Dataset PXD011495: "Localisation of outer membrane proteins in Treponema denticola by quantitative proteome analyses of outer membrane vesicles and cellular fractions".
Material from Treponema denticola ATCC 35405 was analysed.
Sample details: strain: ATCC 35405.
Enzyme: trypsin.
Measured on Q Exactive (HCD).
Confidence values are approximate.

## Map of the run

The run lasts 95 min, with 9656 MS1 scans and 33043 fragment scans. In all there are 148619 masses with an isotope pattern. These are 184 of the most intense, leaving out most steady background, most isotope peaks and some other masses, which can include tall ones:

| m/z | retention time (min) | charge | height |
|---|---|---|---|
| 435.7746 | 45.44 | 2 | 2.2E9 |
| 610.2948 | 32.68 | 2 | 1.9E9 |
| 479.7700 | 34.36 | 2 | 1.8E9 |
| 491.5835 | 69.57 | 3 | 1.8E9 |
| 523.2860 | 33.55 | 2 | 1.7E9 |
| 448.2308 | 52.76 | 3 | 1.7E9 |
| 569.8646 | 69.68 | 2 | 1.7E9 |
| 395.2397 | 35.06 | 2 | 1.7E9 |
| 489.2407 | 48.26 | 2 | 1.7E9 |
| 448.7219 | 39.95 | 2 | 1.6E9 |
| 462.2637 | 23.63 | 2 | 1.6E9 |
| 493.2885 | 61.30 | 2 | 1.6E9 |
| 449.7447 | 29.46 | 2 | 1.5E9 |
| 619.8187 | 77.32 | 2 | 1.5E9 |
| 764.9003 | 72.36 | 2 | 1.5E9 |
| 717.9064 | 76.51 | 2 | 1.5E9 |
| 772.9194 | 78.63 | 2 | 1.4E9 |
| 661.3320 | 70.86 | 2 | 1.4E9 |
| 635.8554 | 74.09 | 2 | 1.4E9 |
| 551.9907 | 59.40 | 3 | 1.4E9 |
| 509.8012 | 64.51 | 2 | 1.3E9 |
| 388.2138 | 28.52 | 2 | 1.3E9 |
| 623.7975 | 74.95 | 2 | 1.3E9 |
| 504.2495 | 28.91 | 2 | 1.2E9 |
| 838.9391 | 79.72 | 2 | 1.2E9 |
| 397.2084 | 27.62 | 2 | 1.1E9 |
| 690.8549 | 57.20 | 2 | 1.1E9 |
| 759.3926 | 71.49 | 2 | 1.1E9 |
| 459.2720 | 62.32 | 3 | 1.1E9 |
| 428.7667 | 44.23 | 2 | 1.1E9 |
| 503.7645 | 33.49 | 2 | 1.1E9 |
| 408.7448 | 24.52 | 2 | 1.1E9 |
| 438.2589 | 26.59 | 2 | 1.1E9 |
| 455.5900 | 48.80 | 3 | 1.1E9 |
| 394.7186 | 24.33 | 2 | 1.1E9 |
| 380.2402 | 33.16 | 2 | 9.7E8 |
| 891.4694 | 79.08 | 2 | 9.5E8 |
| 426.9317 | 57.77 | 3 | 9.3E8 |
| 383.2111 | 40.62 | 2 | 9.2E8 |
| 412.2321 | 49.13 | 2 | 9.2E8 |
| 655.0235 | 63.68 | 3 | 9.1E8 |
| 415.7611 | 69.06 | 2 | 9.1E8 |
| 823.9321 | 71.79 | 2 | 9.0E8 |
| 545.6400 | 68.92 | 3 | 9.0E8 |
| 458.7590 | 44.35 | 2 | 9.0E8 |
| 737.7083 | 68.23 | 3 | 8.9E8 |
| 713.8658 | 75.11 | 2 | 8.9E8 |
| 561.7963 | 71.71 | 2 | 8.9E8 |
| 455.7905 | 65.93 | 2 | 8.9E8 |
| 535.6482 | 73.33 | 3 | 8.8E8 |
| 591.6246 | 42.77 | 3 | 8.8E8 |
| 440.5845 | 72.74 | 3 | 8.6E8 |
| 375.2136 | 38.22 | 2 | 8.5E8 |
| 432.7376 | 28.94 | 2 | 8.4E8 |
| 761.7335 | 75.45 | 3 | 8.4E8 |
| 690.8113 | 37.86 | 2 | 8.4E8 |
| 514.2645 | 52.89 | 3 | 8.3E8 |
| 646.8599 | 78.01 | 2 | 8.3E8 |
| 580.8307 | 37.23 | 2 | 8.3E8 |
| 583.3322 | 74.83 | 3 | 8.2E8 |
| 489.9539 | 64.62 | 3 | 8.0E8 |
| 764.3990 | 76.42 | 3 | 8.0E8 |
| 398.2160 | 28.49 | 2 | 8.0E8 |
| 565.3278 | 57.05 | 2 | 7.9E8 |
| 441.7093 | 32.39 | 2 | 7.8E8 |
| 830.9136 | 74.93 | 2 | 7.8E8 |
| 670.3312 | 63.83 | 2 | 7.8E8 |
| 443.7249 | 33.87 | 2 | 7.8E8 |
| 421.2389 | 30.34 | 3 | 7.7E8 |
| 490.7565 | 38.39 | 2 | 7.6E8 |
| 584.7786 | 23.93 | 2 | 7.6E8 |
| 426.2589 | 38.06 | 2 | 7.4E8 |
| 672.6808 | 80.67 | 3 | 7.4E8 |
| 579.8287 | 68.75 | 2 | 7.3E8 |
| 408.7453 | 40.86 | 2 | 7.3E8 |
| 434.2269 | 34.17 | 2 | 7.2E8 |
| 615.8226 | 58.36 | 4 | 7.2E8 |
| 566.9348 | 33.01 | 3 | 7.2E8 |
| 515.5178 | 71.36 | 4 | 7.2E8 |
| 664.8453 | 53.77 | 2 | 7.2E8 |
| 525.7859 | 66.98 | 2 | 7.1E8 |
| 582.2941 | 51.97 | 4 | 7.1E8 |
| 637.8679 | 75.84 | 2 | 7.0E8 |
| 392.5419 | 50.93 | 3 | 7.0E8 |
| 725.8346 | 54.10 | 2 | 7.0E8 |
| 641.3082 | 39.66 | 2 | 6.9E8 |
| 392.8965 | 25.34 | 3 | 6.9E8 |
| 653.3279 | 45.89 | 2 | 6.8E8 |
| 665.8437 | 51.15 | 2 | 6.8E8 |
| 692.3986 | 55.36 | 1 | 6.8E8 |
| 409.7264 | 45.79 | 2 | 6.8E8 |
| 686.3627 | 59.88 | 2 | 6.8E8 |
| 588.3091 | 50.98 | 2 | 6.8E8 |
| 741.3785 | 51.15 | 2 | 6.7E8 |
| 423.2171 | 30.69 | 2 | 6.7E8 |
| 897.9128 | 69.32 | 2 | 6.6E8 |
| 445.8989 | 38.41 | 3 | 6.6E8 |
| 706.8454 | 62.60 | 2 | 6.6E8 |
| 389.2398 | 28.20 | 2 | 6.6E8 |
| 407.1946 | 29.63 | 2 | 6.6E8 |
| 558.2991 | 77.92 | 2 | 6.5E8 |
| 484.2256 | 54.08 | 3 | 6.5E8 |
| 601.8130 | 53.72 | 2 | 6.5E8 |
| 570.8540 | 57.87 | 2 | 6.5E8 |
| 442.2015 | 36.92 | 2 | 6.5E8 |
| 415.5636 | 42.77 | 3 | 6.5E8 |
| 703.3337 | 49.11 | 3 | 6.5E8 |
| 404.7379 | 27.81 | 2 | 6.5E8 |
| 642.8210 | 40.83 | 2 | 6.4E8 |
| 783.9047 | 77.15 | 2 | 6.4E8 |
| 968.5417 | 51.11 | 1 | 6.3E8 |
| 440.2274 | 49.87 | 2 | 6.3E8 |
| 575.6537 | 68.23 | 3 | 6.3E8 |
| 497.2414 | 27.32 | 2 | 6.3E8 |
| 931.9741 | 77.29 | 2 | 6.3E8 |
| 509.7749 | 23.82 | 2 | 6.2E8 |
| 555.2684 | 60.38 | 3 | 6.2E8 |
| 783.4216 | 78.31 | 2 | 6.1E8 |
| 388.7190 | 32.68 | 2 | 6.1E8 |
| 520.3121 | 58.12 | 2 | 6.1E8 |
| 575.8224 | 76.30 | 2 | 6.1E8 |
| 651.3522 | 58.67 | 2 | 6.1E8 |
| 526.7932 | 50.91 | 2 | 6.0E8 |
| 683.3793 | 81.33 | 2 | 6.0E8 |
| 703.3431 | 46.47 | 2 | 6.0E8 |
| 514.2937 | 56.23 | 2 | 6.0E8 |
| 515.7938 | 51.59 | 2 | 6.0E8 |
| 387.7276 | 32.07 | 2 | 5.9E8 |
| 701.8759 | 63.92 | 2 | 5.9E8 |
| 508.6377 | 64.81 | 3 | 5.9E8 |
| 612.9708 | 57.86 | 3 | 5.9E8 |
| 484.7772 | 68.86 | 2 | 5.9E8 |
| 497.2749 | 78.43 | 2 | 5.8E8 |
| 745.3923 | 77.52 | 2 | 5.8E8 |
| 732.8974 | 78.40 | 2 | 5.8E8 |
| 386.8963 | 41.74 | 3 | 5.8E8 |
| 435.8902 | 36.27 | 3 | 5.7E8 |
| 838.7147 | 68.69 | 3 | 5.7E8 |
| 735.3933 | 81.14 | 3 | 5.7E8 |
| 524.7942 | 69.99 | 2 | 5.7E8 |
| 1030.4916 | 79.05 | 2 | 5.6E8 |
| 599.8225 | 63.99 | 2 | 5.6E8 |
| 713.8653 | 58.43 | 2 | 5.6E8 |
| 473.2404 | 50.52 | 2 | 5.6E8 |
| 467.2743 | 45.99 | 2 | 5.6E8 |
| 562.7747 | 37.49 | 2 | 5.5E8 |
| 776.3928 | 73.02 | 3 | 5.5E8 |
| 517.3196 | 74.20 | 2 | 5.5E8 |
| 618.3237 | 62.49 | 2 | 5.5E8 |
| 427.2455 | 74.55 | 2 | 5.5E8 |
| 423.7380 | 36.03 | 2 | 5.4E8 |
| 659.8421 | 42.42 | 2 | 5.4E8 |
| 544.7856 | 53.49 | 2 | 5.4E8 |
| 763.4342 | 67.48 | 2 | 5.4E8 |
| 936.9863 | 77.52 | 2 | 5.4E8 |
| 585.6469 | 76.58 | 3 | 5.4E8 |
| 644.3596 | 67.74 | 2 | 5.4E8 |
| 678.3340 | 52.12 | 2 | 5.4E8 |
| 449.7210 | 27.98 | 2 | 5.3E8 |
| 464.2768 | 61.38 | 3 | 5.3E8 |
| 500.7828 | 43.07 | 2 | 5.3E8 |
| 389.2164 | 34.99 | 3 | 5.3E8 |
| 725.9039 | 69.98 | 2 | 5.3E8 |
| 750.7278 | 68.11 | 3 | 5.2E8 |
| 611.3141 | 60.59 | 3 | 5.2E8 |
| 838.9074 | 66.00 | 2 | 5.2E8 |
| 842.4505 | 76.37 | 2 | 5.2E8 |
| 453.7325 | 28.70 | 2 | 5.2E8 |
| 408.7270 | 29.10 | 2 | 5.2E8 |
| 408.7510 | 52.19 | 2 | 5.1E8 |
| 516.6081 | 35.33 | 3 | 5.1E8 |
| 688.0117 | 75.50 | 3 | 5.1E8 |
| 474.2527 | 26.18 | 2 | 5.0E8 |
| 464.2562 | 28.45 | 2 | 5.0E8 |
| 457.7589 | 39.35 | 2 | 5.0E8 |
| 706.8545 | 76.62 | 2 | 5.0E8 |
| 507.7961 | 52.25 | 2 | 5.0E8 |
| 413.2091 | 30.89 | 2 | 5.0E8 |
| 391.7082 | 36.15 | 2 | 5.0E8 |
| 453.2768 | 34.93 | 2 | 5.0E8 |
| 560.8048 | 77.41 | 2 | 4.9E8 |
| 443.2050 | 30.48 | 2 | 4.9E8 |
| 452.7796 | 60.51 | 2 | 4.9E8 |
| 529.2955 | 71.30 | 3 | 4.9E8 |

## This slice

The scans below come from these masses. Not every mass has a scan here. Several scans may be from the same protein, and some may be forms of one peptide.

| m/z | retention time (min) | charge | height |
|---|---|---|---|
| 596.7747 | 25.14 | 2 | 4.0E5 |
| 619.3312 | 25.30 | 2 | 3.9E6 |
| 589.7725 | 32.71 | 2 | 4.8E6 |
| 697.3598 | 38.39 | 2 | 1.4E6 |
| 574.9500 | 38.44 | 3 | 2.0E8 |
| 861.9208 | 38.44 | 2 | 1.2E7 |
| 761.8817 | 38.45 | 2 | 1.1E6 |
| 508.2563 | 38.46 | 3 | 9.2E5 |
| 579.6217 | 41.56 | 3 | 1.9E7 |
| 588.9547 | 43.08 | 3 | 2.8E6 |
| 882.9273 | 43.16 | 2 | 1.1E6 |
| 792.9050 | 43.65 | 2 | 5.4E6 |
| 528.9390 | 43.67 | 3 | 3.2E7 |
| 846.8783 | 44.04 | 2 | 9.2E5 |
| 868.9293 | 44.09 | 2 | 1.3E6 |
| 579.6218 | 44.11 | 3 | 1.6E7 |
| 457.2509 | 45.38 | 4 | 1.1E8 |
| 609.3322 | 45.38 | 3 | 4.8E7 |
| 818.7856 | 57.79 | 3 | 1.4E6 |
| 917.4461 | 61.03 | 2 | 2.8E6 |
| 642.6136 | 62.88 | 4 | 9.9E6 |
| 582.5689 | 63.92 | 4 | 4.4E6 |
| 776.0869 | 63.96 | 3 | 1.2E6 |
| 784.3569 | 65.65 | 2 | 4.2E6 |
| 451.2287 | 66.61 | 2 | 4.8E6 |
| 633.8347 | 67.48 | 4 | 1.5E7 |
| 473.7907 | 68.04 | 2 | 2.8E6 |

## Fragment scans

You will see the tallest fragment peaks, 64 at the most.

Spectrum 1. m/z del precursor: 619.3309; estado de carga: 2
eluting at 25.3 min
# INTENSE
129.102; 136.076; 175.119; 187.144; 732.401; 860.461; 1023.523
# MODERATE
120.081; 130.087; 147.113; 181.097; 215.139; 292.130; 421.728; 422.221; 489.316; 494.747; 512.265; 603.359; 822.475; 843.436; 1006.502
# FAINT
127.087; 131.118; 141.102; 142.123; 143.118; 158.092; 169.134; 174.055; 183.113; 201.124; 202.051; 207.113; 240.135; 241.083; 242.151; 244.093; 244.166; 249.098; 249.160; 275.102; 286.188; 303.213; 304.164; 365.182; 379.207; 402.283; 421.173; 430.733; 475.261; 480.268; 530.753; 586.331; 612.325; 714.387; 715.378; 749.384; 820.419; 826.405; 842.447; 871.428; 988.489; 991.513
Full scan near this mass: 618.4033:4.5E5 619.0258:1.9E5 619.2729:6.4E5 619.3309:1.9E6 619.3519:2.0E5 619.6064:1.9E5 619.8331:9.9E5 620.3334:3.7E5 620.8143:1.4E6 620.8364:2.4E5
What each peak is: a2 187.144 | y8 1023.523 | Imm-Y 136.076 | y6 732.401 | y1 175.119 | y7 860.461 | b2 215.139 | y5 603.359 | y7-17 843.436 | internal YQ 292.130 | y7-17^2 422.221 | y8-17 1006.502 | y8^2 512.265 | y7-18^2 421.728 | y4 489.316 | y2 303.213 | y6-18 714.387 | y5-17 586.331 | y6-17 715.378 | y7-18 842.447 | y2-17 286.188 | internal EN 244.093 | y3 402.283 | y1-17 158.092 | internal YQE 421.173 | y7^2 430.733
Peptide matches:
1) TIYQENSVKR	99%
From: HTH HARE-type domain-containing protein (TDE_1623, Q73M86)

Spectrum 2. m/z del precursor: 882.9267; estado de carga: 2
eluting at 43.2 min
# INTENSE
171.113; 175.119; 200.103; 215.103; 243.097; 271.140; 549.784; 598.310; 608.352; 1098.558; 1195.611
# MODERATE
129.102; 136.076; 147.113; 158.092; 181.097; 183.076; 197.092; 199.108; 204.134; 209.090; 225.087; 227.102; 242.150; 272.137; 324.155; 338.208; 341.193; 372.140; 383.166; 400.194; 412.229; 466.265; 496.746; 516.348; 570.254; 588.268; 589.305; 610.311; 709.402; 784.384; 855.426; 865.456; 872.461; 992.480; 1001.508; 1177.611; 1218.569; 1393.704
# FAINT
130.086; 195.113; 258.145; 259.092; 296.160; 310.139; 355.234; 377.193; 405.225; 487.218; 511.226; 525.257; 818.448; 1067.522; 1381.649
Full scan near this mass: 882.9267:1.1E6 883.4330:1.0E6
What each peak is: y11^2 598.310 | y11 1195.611 | b2 243.097 | y6 608.352 | a2 215.103 | y10 1098.558 | y10^2 549.784 | internal VA 171.113 | b3 372.140 | y3 341.193 | y1-18 129.102 | internal PT 199.108 | y2 204.134 | internal EP 227.102 | internal PPEYT 588.268 | Imm-Y 136.076 | y4 412.229 | internal PT-18 181.097 | b2-18 225.087 | y8 872.461 | internal PPE 324.155 | y7 709.402 | y13 1393.704 | y9 1001.508 | y11-18^2 589.305 | y1 147.113 | y11-18 1177.611 | internal PTP 296.160 | internal PP 195.113 | internal PPEY 487.218 | internal EE 259.092 | internal PVAH 405.225 | y1-17 130.086
Peptide matches:
1) [Acetyl]-AEEPTPPEYTPVAHGK	80%
From: Conserved domain protein (TDE_2737, Q73J39), if the peptide is right

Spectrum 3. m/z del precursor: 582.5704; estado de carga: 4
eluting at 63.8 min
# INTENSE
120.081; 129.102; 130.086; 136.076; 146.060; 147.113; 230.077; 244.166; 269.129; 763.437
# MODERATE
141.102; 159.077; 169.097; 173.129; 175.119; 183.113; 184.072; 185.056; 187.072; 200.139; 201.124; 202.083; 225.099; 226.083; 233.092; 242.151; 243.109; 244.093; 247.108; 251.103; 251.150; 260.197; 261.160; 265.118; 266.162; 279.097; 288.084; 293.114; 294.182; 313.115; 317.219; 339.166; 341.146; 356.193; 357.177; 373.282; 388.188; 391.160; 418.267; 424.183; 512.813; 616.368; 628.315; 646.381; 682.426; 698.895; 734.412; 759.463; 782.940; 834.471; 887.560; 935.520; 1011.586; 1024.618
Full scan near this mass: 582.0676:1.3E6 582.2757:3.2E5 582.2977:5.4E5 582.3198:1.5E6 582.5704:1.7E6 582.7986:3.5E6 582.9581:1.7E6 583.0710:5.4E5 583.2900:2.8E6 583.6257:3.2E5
What each peak is: Imm-Y 136.076 | y1-18 129.102 | y1 147.113 | y1-17 130.086 | a2 265.118 | b2 293.114 | y2 260.197 | y15^2 782.940 | internal PAGD 341.146 | y4 418.267 | y7 759.463 | internal IQN 356.193 | internal AGD 244.093 | b3-18 388.188 | y3 317.219 | y9 1024.618 | y14^2 734.412 | y8 887.560 | y6 646.381 | y4-17^2 201.124 | y9^2 512.813 | y13^2 698.895
Peptide matches:
1) EYIQNLPAGDTVHKIEVTGLK with an M+2 precursor	98%
From: Conserved domain protein (TDE_2737, Q73J39)

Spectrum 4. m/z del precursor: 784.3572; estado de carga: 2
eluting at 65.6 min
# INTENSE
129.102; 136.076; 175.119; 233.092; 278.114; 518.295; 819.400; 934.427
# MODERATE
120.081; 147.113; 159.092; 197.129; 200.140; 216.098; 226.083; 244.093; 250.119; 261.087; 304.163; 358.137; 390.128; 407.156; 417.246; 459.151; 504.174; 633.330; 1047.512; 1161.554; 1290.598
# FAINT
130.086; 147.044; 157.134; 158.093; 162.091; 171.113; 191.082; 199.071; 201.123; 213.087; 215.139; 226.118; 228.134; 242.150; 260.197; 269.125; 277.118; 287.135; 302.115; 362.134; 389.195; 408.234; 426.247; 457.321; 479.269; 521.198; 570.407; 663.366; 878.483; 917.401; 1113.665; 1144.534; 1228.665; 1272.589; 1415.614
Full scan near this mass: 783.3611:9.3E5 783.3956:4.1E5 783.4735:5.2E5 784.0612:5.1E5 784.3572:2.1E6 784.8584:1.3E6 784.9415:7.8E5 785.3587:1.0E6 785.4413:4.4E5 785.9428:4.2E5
What each peak is: Imm-Y 136.076 | y6 819.400 | y7 934.427 | y4 518.295 | y1 175.119 | b2 278.114 | internal NE 244.093 | y9 1161.554 | b2-17 261.087 | y8 1047.512 | y10 1290.598 | internal NE-18 226.083 | b3 407.156 | a2 250.119 | b3-17 390.128 | internal NEN 358.137 | y2 304.163 | b4-17 504.174 | internal NE-28 216.098 | y3 417.246 | internal TL-18 197.129 | Imm-W 159.092 | internal NI-28 200.140 | y1-17 158.093 | internal NI 228.134 | y9-17 1144.534 | y10-18 1272.589 | y2-17 287.135 | b4 521.198 | internal TL 215.139 | internal DW 302.115 | y7-17 917.401
Peptide matches:
1) YNENIDWDTLER	99%
From: HTH HARE-type domain-containing protein (TDE_1623, Q73M86)

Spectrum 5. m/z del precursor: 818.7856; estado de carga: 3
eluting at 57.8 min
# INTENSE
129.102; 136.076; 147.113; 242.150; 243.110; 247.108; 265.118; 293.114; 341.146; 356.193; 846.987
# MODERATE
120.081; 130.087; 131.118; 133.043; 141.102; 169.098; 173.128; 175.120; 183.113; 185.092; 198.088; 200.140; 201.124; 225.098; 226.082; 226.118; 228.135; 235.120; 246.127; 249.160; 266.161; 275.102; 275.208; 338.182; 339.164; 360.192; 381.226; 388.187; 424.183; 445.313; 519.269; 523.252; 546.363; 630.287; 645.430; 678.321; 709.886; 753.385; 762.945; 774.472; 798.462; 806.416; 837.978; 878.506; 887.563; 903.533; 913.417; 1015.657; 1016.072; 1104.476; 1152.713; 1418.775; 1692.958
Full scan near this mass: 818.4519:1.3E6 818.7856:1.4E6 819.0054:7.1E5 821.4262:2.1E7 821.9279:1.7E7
What each peak is: y1-18 129.102 | a2 265.118 | b2 293.114 | y16^2 846.987 | Imm-Y 136.076 | internal IQ 242.150 | internal QN 243.110 | internal IQN 356.193 | y1 147.113 | internal PAGD 341.146 | internal TV-28 173.128 | y10 1152.713 | internal NL-28 200.140 | y2 275.208 | y7 774.472 | y8 887.563 | y1-17 130.087 | y9 1015.657 | b2-18 275.102 | internal TV 201.124 | b3-18 388.187 | y16 1692.958 | internal HK 266.161 | internal NL 228.135 | internal PA 169.098 | internal PA-28 141.102 | y5 546.363 | y19-17^2 1016.072 | internal TV-18 183.113 | y14^2 762.945 | y6 645.430 | y16-18^2 837.978 | internal PAG 226.118 | internal TVH 338.182 | y17^2 903.533 | y4 445.313 | b5-18 630.287 | y15^2 798.462
Peptide matches:
1) EYIQNLPAGDTVHKIEVTGLKK with an M+1 precursor	99%
From: Conserved domain protein (TDE_2737, Q73J39)

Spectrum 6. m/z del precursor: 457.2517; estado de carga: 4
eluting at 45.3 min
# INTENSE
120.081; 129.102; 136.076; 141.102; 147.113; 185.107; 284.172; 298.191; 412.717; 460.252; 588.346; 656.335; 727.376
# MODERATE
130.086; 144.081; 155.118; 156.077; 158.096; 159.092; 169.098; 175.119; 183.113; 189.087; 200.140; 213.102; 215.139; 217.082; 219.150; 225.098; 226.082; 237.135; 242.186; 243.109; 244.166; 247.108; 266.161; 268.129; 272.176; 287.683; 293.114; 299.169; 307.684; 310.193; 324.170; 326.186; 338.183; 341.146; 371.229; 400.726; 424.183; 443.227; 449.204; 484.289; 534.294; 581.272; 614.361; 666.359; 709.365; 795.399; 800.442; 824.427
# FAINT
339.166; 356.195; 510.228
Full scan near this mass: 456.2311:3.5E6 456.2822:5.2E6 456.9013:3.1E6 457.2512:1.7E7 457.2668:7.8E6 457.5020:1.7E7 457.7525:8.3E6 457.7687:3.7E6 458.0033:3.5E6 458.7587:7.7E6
What each peak is: y9-18^2 460.252 | y1-18 129.102 | y2 284.172 | y7 727.376 | Imm-Y 136.076 | y8^2 412.717 | y6 656.335 | y1 147.113 | y2-18 266.161 | y8 824.427 | b4 534.294 | y1-17 130.086 | internal PAGD 341.146 | b3 371.229 | y7-18 709.365 | y4 484.289 | b2 242.186 | internal TVH 338.183 | internal IQN 356.195
Peptide matches:
1) LKEYIQNLPAGDTVHK	99%
From: Conserved domain protein (TDE_2737, Q73J39)

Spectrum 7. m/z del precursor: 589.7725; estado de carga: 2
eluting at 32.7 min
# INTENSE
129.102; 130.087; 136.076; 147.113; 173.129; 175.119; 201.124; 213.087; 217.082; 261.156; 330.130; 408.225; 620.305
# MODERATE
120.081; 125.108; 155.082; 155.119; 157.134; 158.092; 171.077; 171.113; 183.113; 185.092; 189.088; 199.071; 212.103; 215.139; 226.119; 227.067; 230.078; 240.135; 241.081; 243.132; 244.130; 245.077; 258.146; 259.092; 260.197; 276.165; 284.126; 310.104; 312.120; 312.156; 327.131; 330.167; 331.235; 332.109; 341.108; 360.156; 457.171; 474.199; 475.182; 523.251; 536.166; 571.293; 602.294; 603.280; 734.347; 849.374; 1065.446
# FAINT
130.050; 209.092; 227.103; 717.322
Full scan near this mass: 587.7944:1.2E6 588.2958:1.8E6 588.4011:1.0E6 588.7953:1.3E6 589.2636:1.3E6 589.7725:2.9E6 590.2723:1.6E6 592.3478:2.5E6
What each peak is: y1-18 129.102 | y1 147.113 | y5 620.305 | a2 173.129 | y1-17 130.087 | y3 408.225 | b2 201.124 | y2 261.156 | b2-18 183.113 | Imm-F 120.081 | b3-18 312.156 | internal NPDF 474.199 | internal PDF 360.156 | b3 330.167 | y9 1065.446 | internal SED 332.109 | y7 849.374 | y6 734.347 | y5-17 603.280 | y2-17 244.130 | internal DNP 327.131 | y5-18 602.294 | y4 523.251 | y6-17 717.322
Peptide matches:
1) LSEDNPDFNK	99%
From: HTH HARE-type domain-containing protein (TDE_1623, Q73M86)

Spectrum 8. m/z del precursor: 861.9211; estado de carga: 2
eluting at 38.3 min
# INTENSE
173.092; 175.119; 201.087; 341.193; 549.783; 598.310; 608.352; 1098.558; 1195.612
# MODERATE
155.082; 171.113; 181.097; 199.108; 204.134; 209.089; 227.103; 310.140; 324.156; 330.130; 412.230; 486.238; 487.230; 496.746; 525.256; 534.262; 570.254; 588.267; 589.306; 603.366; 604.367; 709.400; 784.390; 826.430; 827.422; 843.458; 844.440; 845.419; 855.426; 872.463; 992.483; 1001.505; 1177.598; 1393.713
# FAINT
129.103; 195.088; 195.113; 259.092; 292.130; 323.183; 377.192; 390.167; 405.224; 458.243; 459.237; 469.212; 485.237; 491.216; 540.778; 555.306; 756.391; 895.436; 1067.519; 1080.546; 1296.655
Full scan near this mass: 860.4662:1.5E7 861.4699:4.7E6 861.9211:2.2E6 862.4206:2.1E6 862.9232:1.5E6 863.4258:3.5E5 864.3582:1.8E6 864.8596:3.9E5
What each peak is: y11^2 598.310 | b2 201.087 | y11 1195.612 | y6 608.352 | y10 1098.558 | a2 173.092 | y10^2 549.783 | y3 341.193 | internal PT 199.108 | internal VA 171.113 | internal EP 227.103 | y2 204.134 | internal PT-18 181.097 | y8 872.463 | y4 412.230 | internal PPEYT 588.267 | y7 709.400 | b3 330.130 | y11-18^2 589.306 | y9 1001.505 | internal PPE 324.156 | y11-18 1177.598 | y13 1393.713 | y1-18 129.103 | y10-18^2 540.778 | internal PP 195.113 | internal HG 195.088 | internal PVAH 405.224 | internal PEY 390.167 | y10-18 1080.546 | y3-18 323.183 | internal EE 259.092 | y12 1296.655 | internal PEYT 491.216
Peptide matches:
1) AEEPTPPEYTPVAHGK	99%
From: Conserved domain protein (TDE_2737, Q73J39)

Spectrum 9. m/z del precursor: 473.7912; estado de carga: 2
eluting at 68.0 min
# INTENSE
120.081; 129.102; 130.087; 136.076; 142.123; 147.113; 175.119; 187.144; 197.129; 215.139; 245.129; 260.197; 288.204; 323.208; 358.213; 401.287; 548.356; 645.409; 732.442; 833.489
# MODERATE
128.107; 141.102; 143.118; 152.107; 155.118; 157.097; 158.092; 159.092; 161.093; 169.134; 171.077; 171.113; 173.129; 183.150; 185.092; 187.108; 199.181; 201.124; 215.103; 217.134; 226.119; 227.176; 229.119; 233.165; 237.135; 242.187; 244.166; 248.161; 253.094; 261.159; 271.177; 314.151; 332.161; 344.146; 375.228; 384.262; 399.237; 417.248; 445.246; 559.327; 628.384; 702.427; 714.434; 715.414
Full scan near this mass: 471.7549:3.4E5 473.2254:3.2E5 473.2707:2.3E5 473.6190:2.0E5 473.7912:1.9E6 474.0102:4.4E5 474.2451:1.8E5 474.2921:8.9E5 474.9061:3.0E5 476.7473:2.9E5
What each peak is: Imm-F 120.081 | y6 732.442 | y1 175.119 | y5 645.409 | b2-18 197.129 | y7 833.489 | a2 187.144 | y4 548.356 | y5^2 323.208 | y3 401.287 | internal PF 245.129 | y2 288.204 | y6-17^2 358.213 | b2 215.139 | internal LL-28 199.181 | internal PF-28 217.134 | internal SPF 332.161 | internal FL-28 233.165 | internal LL 227.176 | internal SP-28 157.097 | internal SPF-18 314.151 | y1-17 158.092 | internal FL 261.159 | y2-17 271.177 | internal SP 185.092 | internal SPFL 445.246 | y5-17 628.384 | y6-18 714.434 | y3-17 384.262 | y6-17 715.414 | y7^2 417.248
Peptide matches:
1) ITSPFLLR	99%
From: Snf2 family protein (TDE_0006, Q73RS9)

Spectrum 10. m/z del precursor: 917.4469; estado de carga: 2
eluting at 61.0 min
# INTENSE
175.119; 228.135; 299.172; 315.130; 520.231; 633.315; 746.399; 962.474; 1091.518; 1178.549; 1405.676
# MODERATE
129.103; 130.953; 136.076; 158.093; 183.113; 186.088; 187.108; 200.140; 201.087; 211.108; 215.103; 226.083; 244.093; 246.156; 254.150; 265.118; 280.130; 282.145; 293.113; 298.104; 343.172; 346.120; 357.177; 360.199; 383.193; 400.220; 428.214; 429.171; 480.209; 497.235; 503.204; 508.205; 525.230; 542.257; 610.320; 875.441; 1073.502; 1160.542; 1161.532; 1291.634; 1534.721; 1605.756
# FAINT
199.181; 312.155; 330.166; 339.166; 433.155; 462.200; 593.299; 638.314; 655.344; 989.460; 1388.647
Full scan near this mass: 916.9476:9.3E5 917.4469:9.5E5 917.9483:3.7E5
What each peak is: y10 1178.549 | b2 228.135 | y8 962.474 | y4 520.231 | b3 299.172 | internal NAE 315.130 | y5 633.315 | y12 1405.676 | y1 175.119 | y9 1091.518 | y6 746.399 | y11 1291.634 | b5-17 525.230 | internal NA 186.088 | a2 200.140 | y2 246.156 | internal AE 201.087 | b2-17 211.108 | b5 542.257 | b4 428.214 | y7 875.441 | y3 360.199 | internal EN 244.093 | y13 1534.721 | y1-17 158.093 | y4-17 503.204 | internal NAEN 429.171 | internal C[Carbamidomethyl]NA 346.120 | y10-17 1161.532 | y10-18 1160.542 | y14 1605.756 | a4 400.220 | b3-17 282.145 | y3-17 343.172 | internal EN-18 226.083 | y9-18 1073.502 | internal ENI 357.177 | y12-17 1388.647 | b6 655.344 | internal ENI-18 339.166 | b6-17 638.314 | internal SESE 433.155 | internal ISE-18 312.155 | internal ISE 330.166
Peptide matches:
1) LNAENISESEIIC[Carbamidomethyl]NAR with an M+1 precursor	99%
From: HTH HARE-type domain-containing protein (TDE_1623, Q73M86)

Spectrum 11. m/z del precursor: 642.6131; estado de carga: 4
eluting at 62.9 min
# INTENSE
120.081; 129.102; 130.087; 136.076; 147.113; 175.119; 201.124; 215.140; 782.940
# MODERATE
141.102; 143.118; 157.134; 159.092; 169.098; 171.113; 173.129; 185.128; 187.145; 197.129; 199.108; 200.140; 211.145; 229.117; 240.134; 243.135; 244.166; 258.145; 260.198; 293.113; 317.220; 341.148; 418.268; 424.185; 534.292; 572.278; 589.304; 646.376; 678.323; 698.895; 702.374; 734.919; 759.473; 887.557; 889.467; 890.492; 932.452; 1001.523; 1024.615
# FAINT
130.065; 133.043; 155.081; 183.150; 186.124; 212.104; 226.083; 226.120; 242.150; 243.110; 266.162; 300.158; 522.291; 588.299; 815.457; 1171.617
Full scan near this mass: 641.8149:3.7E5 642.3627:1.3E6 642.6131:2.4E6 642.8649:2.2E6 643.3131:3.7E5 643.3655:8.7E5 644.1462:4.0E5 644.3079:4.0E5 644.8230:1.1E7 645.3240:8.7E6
What each peak is: y1-18 129.102 | Imm-Y 136.076 | y1 147.113 | y15^2 782.940 | y1-17 130.087 | y4-17^2 201.124 | internal PAGD 341.148 | y3 317.220 | y6 646.376 | b4 534.292 | internal VTG 258.145 | y13^2 698.895 | y9 1024.615 | internal VTG-18 240.134 | y8 887.557 | y4 418.268 | y2 260.198 | internal PAG 226.120 | y15^3 522.291
Peptide matches:
1) LKEYIQNLPAGDTVHKIEVTGLK with an M+1 precursor	98%
From: Conserved domain protein (TDE_2737, Q73J39)

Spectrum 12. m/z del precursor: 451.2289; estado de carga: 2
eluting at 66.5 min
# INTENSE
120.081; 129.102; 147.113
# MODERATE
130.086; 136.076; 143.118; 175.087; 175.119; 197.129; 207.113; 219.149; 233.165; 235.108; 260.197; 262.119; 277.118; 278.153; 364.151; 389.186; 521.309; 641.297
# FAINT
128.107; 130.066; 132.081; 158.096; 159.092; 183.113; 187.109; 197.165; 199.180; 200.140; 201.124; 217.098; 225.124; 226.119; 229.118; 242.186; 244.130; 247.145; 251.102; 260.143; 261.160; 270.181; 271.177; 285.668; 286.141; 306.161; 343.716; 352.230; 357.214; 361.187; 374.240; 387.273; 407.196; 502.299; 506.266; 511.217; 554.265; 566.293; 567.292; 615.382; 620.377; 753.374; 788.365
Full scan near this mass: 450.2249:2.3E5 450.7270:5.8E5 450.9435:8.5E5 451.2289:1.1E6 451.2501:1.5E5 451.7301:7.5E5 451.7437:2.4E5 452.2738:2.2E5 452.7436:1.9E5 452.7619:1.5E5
What each peak is: Imm-F 120.081 | y1-18 129.102 | y1 147.113 | y2 278.153 | a2 233.165 | internal FS-28 207.113 | internal FS 235.108 | internal SFE 364.151 | y1-17 130.086 | y5 641.297 | y3-18 389.186 | internal FE 277.118 | internal FS-18 217.098 | y6 788.365 | y3 407.196 | y4 554.265 | b2 261.160 | y2-18 260.143 | internal FSFE 511.217
Peptide matches:
1) LFSFEMK	95%
From: HTH HARE-type domain-containing protein (TDE_1623, Q73M86)

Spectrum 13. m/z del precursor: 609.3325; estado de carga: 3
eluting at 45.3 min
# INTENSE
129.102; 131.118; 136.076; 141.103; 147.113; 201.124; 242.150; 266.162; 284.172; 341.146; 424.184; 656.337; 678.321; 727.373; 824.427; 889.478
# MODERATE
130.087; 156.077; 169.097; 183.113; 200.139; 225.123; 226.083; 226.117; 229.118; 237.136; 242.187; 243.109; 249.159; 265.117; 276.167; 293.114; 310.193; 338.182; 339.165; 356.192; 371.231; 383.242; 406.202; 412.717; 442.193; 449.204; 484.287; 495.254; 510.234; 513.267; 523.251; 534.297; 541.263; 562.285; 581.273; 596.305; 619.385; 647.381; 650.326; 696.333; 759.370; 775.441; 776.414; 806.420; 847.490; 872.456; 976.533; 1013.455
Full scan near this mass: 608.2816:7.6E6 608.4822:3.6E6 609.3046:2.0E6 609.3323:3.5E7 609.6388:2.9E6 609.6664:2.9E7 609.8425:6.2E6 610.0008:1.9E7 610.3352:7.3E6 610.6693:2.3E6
Same neutral mass as scan 6, in a different charge state and at about the same time. The peaks in common include that scan's b4, y1, y2, y4, y6, y7, y8 and y8^2.
What each peak is: y8 824.427 | y1-18 129.102 | y2 284.172 | y2-18 266.162 | internal PAGD 341.146 | Imm-Y 136.076 | y7 727.373 | y6 656.337 | b7 889.478 | y1 147.113 | y8^2 412.717 | y8-18 806.420 | y4 484.287 | internal IQN 356.192 | internal PAGDTV 541.263 | b2 242.187 | internal PAGDT 442.193 | b5 647.381 | y1-17 130.087 | b4 534.297 | y3 383.242 | b3 371.231 | a5 619.385 | b7-17 872.456 | internal TVH 338.182 | b6 775.441 | internal PAG 226.117
Peptide matches:
1) LKEYIQNLPAGDTVHK	99%
From: Conserved domain protein (TDE_2737, Q73J39)

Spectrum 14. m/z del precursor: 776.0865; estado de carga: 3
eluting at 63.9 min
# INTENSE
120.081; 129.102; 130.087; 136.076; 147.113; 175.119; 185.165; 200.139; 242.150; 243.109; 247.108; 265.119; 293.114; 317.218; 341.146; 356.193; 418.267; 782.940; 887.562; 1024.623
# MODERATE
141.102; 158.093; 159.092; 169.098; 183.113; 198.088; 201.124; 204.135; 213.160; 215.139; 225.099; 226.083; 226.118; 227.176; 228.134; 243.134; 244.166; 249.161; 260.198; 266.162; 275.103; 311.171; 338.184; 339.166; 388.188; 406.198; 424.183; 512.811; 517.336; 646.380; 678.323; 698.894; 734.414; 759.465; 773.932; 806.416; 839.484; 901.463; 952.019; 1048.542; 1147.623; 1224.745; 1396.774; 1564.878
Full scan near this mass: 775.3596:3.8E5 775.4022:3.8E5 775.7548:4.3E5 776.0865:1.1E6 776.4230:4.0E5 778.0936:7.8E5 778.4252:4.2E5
What each peak is: a2 265.119 | y15^2 782.940 | y1-18 129.102 | Imm-Y 136.076 | b2 293.114 | y1 147.113 | internal QN 243.109 | y1-17 130.087 | y9 1024.623 | internal PAGD 341.146 | internal IQ 242.150 | internal IQN 356.193 | internal NL-28 200.139 | y4 418.267 | y8 887.562 | y3 317.218 | y15 1564.878 | b2-18 275.103 | internal PA-28 141.102 | y7 759.465 | internal PA 169.098 | internal NL 228.134 | y6 646.380 | internal PAG 226.118 | y13^2 698.894 | y5 517.336 | y14^2 734.414 | internal HK 266.162 | internal TVH 338.184 | y4-17^2 201.124 | y16^2 839.484 | y2 260.198 | internal IE-28 215.139 | b3-18 388.188 | y15-18^2 773.932 | y9^2 512.811 | y13 1396.774 | internal IE 243.134 | y11 1224.745 | b3 406.198 | y18-17^2 952.019
Peptide matches:
1) EYIQNLPAGDTVHKIEVTGLK with an M+1 precursor	85%
2) EYIQN[Deamidated]LPAGDTVHKIEVTGLK	10%
The extra dalton could be deamidation or an isotope peak.
From: Conserved domain protein (TDE_2737, Q73J39)

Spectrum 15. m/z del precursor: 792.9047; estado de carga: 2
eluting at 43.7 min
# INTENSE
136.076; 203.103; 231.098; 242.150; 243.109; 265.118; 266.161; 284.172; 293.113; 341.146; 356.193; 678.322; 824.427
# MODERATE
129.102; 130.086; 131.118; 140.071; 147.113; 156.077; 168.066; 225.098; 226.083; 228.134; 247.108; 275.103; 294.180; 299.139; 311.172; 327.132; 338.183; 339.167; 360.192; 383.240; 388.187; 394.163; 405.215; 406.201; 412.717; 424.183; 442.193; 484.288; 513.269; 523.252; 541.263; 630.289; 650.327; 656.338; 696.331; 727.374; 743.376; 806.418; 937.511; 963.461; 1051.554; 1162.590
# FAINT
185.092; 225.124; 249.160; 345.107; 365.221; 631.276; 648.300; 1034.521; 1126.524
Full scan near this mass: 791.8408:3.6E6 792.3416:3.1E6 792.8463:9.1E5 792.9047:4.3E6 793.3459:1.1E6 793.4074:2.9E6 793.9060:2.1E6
Compared with scan 13, this peptide measures about 241.18 Da lighter. Shared peaks include that scan's y1, y2, y3, y4, y6, y7, y8 and y8^2. Shifted by that mass: scan 13's b4 to 293.113 (b2 here), b5 to 406.201 (b3 here), b7 to 648.300 (b5 here).
What each peak is: y8 824.427 | a2 265.118 | Imm-Y 136.076 | b2 293.113 | y2 284.172 | y2-18 266.161 | internal IQN 356.193 | internal IQ 242.150 | internal QN 243.109 | internal PAGD 341.146 | y1-18 129.102 | y4 484.288 | y9 937.511 | b2-18 275.103 | y1 147.113 | y8-18 806.418 | y10 1051.554 | b3-18 388.187 | y11-17 1162.590 | y6 656.338 | internal PAGDTV 541.263 | y1-17 130.086 | internal TVH 338.183 | y7 727.374 | y3 383.240 | internal PAGDT 442.193 | b3 406.201 | y8^2 412.717 | internal YIQ 405.215 | internal NL 228.134 | b5-18 630.289 | b6-18 743.376 | b5-17 631.276 | y10-17 1034.521 | b5 648.300
Peptide matches:
1) EYIQNLPAGDTVHK	99%
From: Conserved domain protein (TDE_2737, Q73J39)

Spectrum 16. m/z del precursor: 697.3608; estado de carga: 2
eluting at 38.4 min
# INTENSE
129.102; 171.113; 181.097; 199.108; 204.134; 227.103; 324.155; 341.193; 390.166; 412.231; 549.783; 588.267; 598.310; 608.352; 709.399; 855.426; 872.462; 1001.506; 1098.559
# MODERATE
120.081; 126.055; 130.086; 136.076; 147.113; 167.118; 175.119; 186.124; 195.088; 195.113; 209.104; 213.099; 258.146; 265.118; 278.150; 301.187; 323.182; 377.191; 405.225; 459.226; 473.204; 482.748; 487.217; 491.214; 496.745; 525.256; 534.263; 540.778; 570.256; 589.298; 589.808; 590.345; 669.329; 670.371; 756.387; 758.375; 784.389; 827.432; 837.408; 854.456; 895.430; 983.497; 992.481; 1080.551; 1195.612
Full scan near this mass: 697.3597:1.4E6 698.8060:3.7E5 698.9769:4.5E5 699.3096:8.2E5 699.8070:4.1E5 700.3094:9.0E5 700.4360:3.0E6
Relative to scan 8, this peptide measures about 329.12 Da lighter. Shared peaks include that scan's y6, y7, y8, y9, y10, y10^2, y11 and y11^2.
What each peak is: y11^2 598.310 | y6 608.352 | y3 341.193 | y10 1098.559 | internal PE 227.103 | b2 199.108 | y2 204.134 | a2 171.113 | y10^2 549.783 | b2-18 181.097 | y8 872.462 | y1-18 129.102 | y4 412.231 | y9 1001.506 | y7 709.399 | internal PPE 324.155 | internal PPEYT 588.267 | internal PEY 390.166 | internal PEYT 491.214 | internal HG 195.088 | Imm-Y 136.076 | y1 147.113 | internal PP 195.113 | internal PPEY 487.217 | y11 1195.612 | y3-18 323.182 | y2-18 186.124 | y1-17 130.086 | internal PVAH 405.225 | y10-18^2 540.778 | internal AH 209.104 | y8-18 854.456 | b3-18 278.150 | y9-18 983.497 | internal YT 265.118 | internal PP-28 167.118 | y10-18 1080.551
Peptide matches:
1) PTPPEYTPVAHGK	99%
From: Conserved domain protein (TDE_2737, Q73J39)

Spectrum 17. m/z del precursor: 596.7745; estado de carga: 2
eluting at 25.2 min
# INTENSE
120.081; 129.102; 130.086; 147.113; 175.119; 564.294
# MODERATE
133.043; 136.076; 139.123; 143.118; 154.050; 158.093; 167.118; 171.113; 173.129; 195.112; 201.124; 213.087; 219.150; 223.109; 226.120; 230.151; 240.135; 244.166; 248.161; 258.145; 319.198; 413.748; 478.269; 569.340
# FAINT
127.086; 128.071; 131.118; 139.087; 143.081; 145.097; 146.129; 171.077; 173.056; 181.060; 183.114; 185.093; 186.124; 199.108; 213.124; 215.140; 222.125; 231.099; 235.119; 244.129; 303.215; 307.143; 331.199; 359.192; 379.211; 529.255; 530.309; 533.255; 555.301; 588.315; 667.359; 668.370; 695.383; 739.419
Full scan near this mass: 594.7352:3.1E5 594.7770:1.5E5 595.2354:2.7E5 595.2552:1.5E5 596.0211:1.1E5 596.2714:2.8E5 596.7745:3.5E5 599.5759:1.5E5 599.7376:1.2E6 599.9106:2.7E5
What each peak is: none made
Peptide matches: not identified

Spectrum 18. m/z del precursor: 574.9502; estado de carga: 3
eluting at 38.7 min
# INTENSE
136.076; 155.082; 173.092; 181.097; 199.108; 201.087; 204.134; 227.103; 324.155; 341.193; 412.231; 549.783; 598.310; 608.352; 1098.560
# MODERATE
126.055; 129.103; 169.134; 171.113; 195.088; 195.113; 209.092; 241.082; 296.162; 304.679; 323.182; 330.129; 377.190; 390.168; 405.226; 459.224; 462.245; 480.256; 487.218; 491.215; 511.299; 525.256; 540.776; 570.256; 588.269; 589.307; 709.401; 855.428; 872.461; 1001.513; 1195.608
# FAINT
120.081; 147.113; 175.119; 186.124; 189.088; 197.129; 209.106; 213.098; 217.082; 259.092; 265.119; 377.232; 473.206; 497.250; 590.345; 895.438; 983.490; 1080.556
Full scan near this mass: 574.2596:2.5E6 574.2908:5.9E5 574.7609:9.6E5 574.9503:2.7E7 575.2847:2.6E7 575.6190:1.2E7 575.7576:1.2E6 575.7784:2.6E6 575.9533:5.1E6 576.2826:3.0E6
Same neutral mass as scan 8, in a different charge state and at about the same time. Shared peaks include scan 8's y6, y7, y8, y9, y10, y10^2, y11 and y11^2.
What each peak is: a2 173.092 | b2 201.087 | y11^2 598.310 | y6 608.352 | Imm-Y 136.076 | y3 341.193 | internal PPE 324.155 | y4 412.231 | internal PT 199.108 | internal EP 227.103 | internal PT-18 181.097 | y10 1098.560 | y10^2 549.783 | y2 204.134 | internal VA 171.113 | y6^2 304.679 | y8 872.461 | y7 709.401 | y1-18 129.103 | y11-18^2 589.307 | internal PP 195.113 | internal EP-18 209.092 | y9 1001.513 | internal PVAH 405.226 | internal PPEYT 588.269 | internal HG 195.088 | internal PPEY 487.218 | y11 1195.608 | internal PV-28 169.134 | internal PTP 296.162 | b3 330.129 | internal PEY 390.168 | y5 511.299 | internal EE-18 241.082 | internal PEYT 491.215 | internal PVAHG 462.245 | y10-18^2 540.776 | y3-18 323.182 | y1 147.113 | y9-18 983.490 | internal EE 259.092 | internal PV 197.129 | internal YT 265.119 | y2-18 186.124 | y10-18 1080.556
Peptide matches:
1) AEEPTPPEYTPVAHGK	99%
From: Conserved domain protein (TDE_2737, Q73J39)

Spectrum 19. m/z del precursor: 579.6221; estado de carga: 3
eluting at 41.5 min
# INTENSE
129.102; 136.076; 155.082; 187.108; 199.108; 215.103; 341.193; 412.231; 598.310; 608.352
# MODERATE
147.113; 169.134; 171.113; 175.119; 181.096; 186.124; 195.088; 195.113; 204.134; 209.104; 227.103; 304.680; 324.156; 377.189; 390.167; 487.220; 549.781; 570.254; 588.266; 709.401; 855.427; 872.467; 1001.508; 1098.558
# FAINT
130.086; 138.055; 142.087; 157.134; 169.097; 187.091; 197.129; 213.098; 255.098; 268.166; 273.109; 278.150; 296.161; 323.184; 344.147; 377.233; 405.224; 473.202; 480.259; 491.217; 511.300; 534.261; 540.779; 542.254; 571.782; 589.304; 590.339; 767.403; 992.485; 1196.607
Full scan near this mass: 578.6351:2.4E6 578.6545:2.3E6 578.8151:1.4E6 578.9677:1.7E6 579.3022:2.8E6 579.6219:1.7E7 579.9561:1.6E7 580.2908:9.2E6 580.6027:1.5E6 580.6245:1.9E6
Against scan 18, this peptide measures about 14.02 Da heavier. Recurring here: scan 18's y6, y6^2, y7, y8, y9, y10, y10^2 and y11^2. Moved by the same mass: that scan's b2 to 215.103, b3 to 344.147.
What each peak is: a2 187.108 | b2 215.103 | y6 608.352 | y11^2 598.310 | y3 341.193 | Imm-Y 136.076 | y1-18 129.102 | internal PT 199.108 | y4 412.231 | internal EP 227.103 | y2 204.134 | internal PPE 324.156 | internal VA 171.113 | y10 1098.558 | internal PT-18 181.096 | y8 872.467 | internal PP 195.113 | y7 709.401 | y10^2 549.781 | internal PPEYT 588.266 | internal PV-28 169.134 | internal HG 195.088 | y9 1001.508 | y6^2 304.680 | internal AH 209.104 | internal PPEY 487.220 | y2-18 186.124 | y1 147.113 | internal PEY 390.167 | internal PTP 296.161 | b3 344.147 | internal PV 197.129 | y10-18^2 540.779 | internal PTP-18 278.150 | internal PVAH 405.224 | y11-18^2 589.304 | y3-18 323.184 | y1-17 130.086 | internal PEYT 491.217 | y5 511.300 | internal E[Methyl]E 273.109 | internal PVA 268.166 | internal E[Methyl]E-18 255.098
Peptide matches:
1) AE[Methyl]EPTPPEYTPVAHGK	85%
From: Conserved domain protein (TDE_2737, Q73J39)

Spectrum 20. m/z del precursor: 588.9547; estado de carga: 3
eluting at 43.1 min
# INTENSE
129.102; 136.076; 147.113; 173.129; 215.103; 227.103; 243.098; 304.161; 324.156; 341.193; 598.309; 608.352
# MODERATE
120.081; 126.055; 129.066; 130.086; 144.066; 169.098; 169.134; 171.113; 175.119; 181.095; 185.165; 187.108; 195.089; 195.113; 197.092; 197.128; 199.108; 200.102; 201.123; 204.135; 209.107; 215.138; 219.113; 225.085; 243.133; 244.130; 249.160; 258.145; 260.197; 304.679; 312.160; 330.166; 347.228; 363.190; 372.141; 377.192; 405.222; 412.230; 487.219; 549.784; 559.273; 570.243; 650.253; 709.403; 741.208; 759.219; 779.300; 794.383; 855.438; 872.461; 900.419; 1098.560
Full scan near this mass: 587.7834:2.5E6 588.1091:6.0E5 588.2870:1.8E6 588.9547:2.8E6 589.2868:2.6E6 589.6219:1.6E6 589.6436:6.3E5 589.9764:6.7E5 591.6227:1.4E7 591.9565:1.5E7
Compared with scan 18, this peptide measures about 42.01 Da heavier. The peaks in common include that scan's y4, y6, y6^2, y7, y8, y10, y10^2 and y11^2. Shifted by that mass: scan 18's b2 to 243.098, b3 to 372.141.
What each peak is: Imm-Y 136.076 | y1-18 129.102 | a2 215.103 | b2 243.098 | y6 608.352 | y1 147.113 | internal PPE 324.156 | y3 341.193 | internal EP 227.103 | y11^2 598.309 | internal PT 199.108 | internal VA 171.113 | y1-17 130.086 | b3 372.141 | y4 412.230 | y2 204.135 | y10 1098.560 | y6^2 304.679 | internal PP 195.113 | y8 872.461 | b5 570.243 | y7 709.403 | internal HG 195.089 | b2-18 225.085 | internal PV 197.128 | y10^2 549.784 | y2-17 187.108 | internal PPEY 487.219 | internal PVAH 405.222 | internal PV-28 169.134 | y8-17 855.438
Peptide matches:
1) [Acetyl]-AEEPTPPEYTPVAHGK	85%
From: Conserved domain protein (TDE_2737, Q73J39)

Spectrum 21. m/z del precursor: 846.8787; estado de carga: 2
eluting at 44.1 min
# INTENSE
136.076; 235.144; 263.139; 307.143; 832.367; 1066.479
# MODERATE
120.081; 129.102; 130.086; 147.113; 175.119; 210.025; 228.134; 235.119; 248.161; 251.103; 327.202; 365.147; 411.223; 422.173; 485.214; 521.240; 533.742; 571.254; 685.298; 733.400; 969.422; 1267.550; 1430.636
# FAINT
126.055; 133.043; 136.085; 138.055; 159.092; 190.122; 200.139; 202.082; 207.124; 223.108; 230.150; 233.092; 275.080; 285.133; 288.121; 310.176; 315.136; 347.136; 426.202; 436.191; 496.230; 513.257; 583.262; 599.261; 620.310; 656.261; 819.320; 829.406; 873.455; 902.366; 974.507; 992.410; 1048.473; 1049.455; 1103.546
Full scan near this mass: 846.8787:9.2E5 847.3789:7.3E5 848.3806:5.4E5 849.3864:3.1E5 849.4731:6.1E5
What each peak is: Imm-Y 136.076 | a2 235.144 | b2 263.139 | y8 1066.479 | y6 832.367 | y1-18 129.102 | internal PH 235.119 | y1 147.113 | y7 969.422 | y2 248.161 | y1-17 130.086 | y5 685.298 | y10 1267.550 | y3 411.223 | y7^2 485.214 | internal YSN 365.147 | y4 571.254 | y8^2 533.742 | Imm-F 120.081 | internal YS 251.103 | internal NPHF 496.230 | internal YSN-18 347.136 | internal PH-28 207.124 | internal YS-18 233.092 | internal YS-28 223.108 | y2-18 230.150 | internal PHFNC[Carbamidomethyl] 656.261 | internal NC[Carbamidomethyl] 275.080 | Imm-C(cam) 133.043 | b3 426.202 | internal PHFNC[Carbamidomethyl]Y 819.320 | internal SNPH 436.191 | y8-17 1049.455 | y8-18 1048.473 | internal HF 285.133 | internal SN 202.082
Peptide matches:
1) YVYSNPHFNC[Carbamidomethyl]YTK	99%
From: HTH HARE-type domain-containing protein (TDE_1623, Q73M86)

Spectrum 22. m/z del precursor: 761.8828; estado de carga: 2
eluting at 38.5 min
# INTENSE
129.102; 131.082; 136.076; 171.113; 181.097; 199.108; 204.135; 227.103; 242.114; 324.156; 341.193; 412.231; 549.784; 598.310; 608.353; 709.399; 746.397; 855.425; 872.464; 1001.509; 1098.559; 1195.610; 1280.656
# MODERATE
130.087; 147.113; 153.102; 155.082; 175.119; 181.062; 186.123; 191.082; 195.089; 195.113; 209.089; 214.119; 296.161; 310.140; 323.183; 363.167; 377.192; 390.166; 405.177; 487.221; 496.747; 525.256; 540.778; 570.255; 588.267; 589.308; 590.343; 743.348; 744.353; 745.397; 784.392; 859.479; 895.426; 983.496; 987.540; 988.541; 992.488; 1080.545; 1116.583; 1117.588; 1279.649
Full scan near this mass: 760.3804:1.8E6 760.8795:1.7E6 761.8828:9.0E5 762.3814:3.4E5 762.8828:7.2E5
Compared with scan 16, this peptide measures about 129.04 Da heavier. Shared peaks include that scan's y6, y7, y8, y9, y10, y10^2, y11 and y11^2.
What each peak is: y11^2 598.310 | y6 608.353 | y10 1098.559 | y3 341.193 | a2 199.108 | y10^2 549.784 | b2 227.103 | y2 204.135 | y11 1195.610 | y8 872.464 | y7 709.399 | y1-18 129.102 | y4 412.231 | internal PPE 324.156 | Imm-Y 136.076 | internal VA 171.113 | y9 1001.509 | internal PPEYT 588.267 | b3-18 310.140 | y11-18^2 589.308 | internal HG 195.089 | internal PP 195.113 | y1 147.113 | internal PTP 296.161 | internal PPEY 487.221 | internal PEY 390.166 | y9-18 983.496 | y3-18 323.183 | y2-18 186.123 | y10-18^2 540.778 | y10-18 1080.545 | y1-17 130.087
Peptide matches:
1) EPTPPEYTPVAHGK	99%
From: Conserved domain protein (TDE_2737, Q73J39)

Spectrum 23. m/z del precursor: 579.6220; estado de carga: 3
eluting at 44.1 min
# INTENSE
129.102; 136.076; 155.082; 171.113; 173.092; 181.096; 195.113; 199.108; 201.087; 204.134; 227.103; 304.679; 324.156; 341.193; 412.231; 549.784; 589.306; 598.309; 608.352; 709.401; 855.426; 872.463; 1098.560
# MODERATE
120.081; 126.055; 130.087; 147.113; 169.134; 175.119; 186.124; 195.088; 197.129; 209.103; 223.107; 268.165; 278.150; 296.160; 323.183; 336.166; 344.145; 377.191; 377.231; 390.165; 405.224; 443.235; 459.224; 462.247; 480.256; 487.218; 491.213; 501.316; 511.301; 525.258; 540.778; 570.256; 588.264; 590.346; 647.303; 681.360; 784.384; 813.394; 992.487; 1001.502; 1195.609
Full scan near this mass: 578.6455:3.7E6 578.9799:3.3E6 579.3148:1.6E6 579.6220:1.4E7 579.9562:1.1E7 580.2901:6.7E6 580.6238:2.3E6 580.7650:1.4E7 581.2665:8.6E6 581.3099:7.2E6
Same precursor as scan 19, but 3 min later. A modification may sit on another residue here, which would move the fragments between the two sites. Recurring here: that scan's y6, y6^2, y7, y8, y9, y10, y10^2 and y11^2.
What each peak is: y11^2 598.309 | y6 608.352 | Imm-Y 136.076 | a2 173.092 | b2 201.087 | y1-18 129.102 | y3 341.193 | internal PPE 324.156 | y2 204.134 | y4 412.231 | internal VA 171.113 | internal PE 227.103 | internal PT 199.108 | y10 1098.560 | internal PP 195.113 | y10^2 549.784 | y8 872.463 | internal PT-18 181.096 | y6^2 304.679 | y7 709.401 | y11-18^2 589.306 | internal PVAH 405.224 | internal PPEYT 588.264 | internal HG 195.088 | y1 147.113 | internal PPEY 487.218 | b3 344.145 | y11 1195.609 | y9 1001.502 | y5 511.301 | internal PV-28 169.134 | internal AH 209.103 | y2-18 186.124 | internal PTP 296.160 | internal PVAHG 462.247 | internal PEY 390.165 | y3-18 323.183 | y1-17 130.087 | y10-18^2 540.778 | internal PEYT 491.213 | internal PTP-18 278.150 | internal PV 197.129 | internal PVA 268.165
Peptide matches:
1) AEE[Methyl]PTPPEYTPVAHGK	90%
From: Conserved domain protein (TDE_2737, Q73J39)

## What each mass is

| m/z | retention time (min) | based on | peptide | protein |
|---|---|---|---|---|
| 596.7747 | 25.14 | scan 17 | unlabelled | - |
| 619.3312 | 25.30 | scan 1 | TIYQENSVKR | HTH HARE-type domain-containing protein (Q73M86) |
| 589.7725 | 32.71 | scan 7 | LSEDNPDFNK | HTH HARE-type domain-containing protein (Q73M86) |
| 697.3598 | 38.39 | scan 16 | PTPPEYTPVAHGK | Conserved domain protein (Q73J39) |
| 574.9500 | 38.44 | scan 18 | AEEPTPPEYTPVAHGK | Conserved domain protein (Q73J39) |
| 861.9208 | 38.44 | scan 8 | AEEPTPPEYTPVAHGK | Conserved domain protein (Q73J39) |
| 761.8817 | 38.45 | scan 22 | EPTPPEYTPVAHGK | Conserved domain protein (Q73J39) |
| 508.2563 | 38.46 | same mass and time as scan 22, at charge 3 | EPTPPEYTPVAHGK | Conserved domain protein (Q73J39) |
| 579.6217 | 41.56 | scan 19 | AE[Methyl]EPTPPEYTPVAHGK | Conserved domain protein (Q73J39) |
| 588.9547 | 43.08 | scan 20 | [Acetyl]-AEEPTPPEYTPVAHGK | Conserved domain protein (Q73J39) |
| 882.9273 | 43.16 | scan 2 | [Acetyl]-AEEPTPPEYTPVAHGK (uncertain) | Conserved domain protein (Q73J39), if the peptide is right |
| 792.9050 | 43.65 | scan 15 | EYIQNLPAGDTVHK | Conserved domain protein (Q73J39) |
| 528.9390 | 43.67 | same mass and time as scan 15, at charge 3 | EYIQNLPAGDTVHK | Conserved domain protein (Q73J39) |
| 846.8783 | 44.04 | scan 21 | YVYSNPHFNC[Carbamidomethyl]YTK | HTH HARE-type domain-containing protein (Q73M86) |
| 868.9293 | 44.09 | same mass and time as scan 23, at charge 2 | AEE[Methyl]PTPPEYTPVAHGK | Conserved domain protein (Q73J39) |
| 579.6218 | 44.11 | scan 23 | AEE[Methyl]PTPPEYTPVAHGK | Conserved domain protein (Q73J39) |
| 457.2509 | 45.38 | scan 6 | LKEYIQNLPAGDTVHK | Conserved domain protein (Q73J39) |
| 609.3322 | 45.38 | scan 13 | LKEYIQNLPAGDTVHK | Conserved domain protein (Q73J39) |
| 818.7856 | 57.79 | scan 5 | EYIQNLPAGDTVHKIEVTGLKK with an M+1 precursor | Conserved domain protein (Q73J39) |
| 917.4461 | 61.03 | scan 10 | LNAENISESEIIC[Carbamidomethyl]NAR with an M+1 precursor | HTH HARE-type domain-containing protein (Q73M86) |
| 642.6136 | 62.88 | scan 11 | LKEYIQNLPAGDTVHKIEVTGLK with an M+1 precursor | Conserved domain protein (Q73J39) |
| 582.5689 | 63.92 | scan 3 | EYIQNLPAGDTVHKIEVTGLK with an M+2 precursor | Conserved domain protein (Q73J39) |
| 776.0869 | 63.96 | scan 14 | EYIQNLPAGDTVHKIEVTGLK with an M+1 precursor | Conserved domain protein (Q73J39) |
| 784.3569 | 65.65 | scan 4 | YNENIDWDTLER | HTH HARE-type domain-containing protein (Q73M86) |
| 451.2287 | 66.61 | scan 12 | LFSFEMK | HTH HARE-type domain-containing protein (Q73M86) |
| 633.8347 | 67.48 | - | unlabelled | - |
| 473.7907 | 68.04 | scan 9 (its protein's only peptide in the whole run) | ITSPFLLR | Snf2 family protein (Q73RS9) (rests on one peptide) |

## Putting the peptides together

- Scans 1, 4, 7, 10, 12 and 21: 6 peptides of HTH HARE-type domain-containing protein (TDE_1623, Q73M86). These scans cover residues 122-144, 184-190 and 246-283 of its 320 residues.
- Scans 3, 5, 6, 8, 11, 13, 14, 15, 16, 18, 19, 20, 22 and 23: 8 peptides of Conserved domain protein (TDE_2737, Q73J39). These scans cover residues 44-83 of its 246 residues. Scan 2 may belong here too.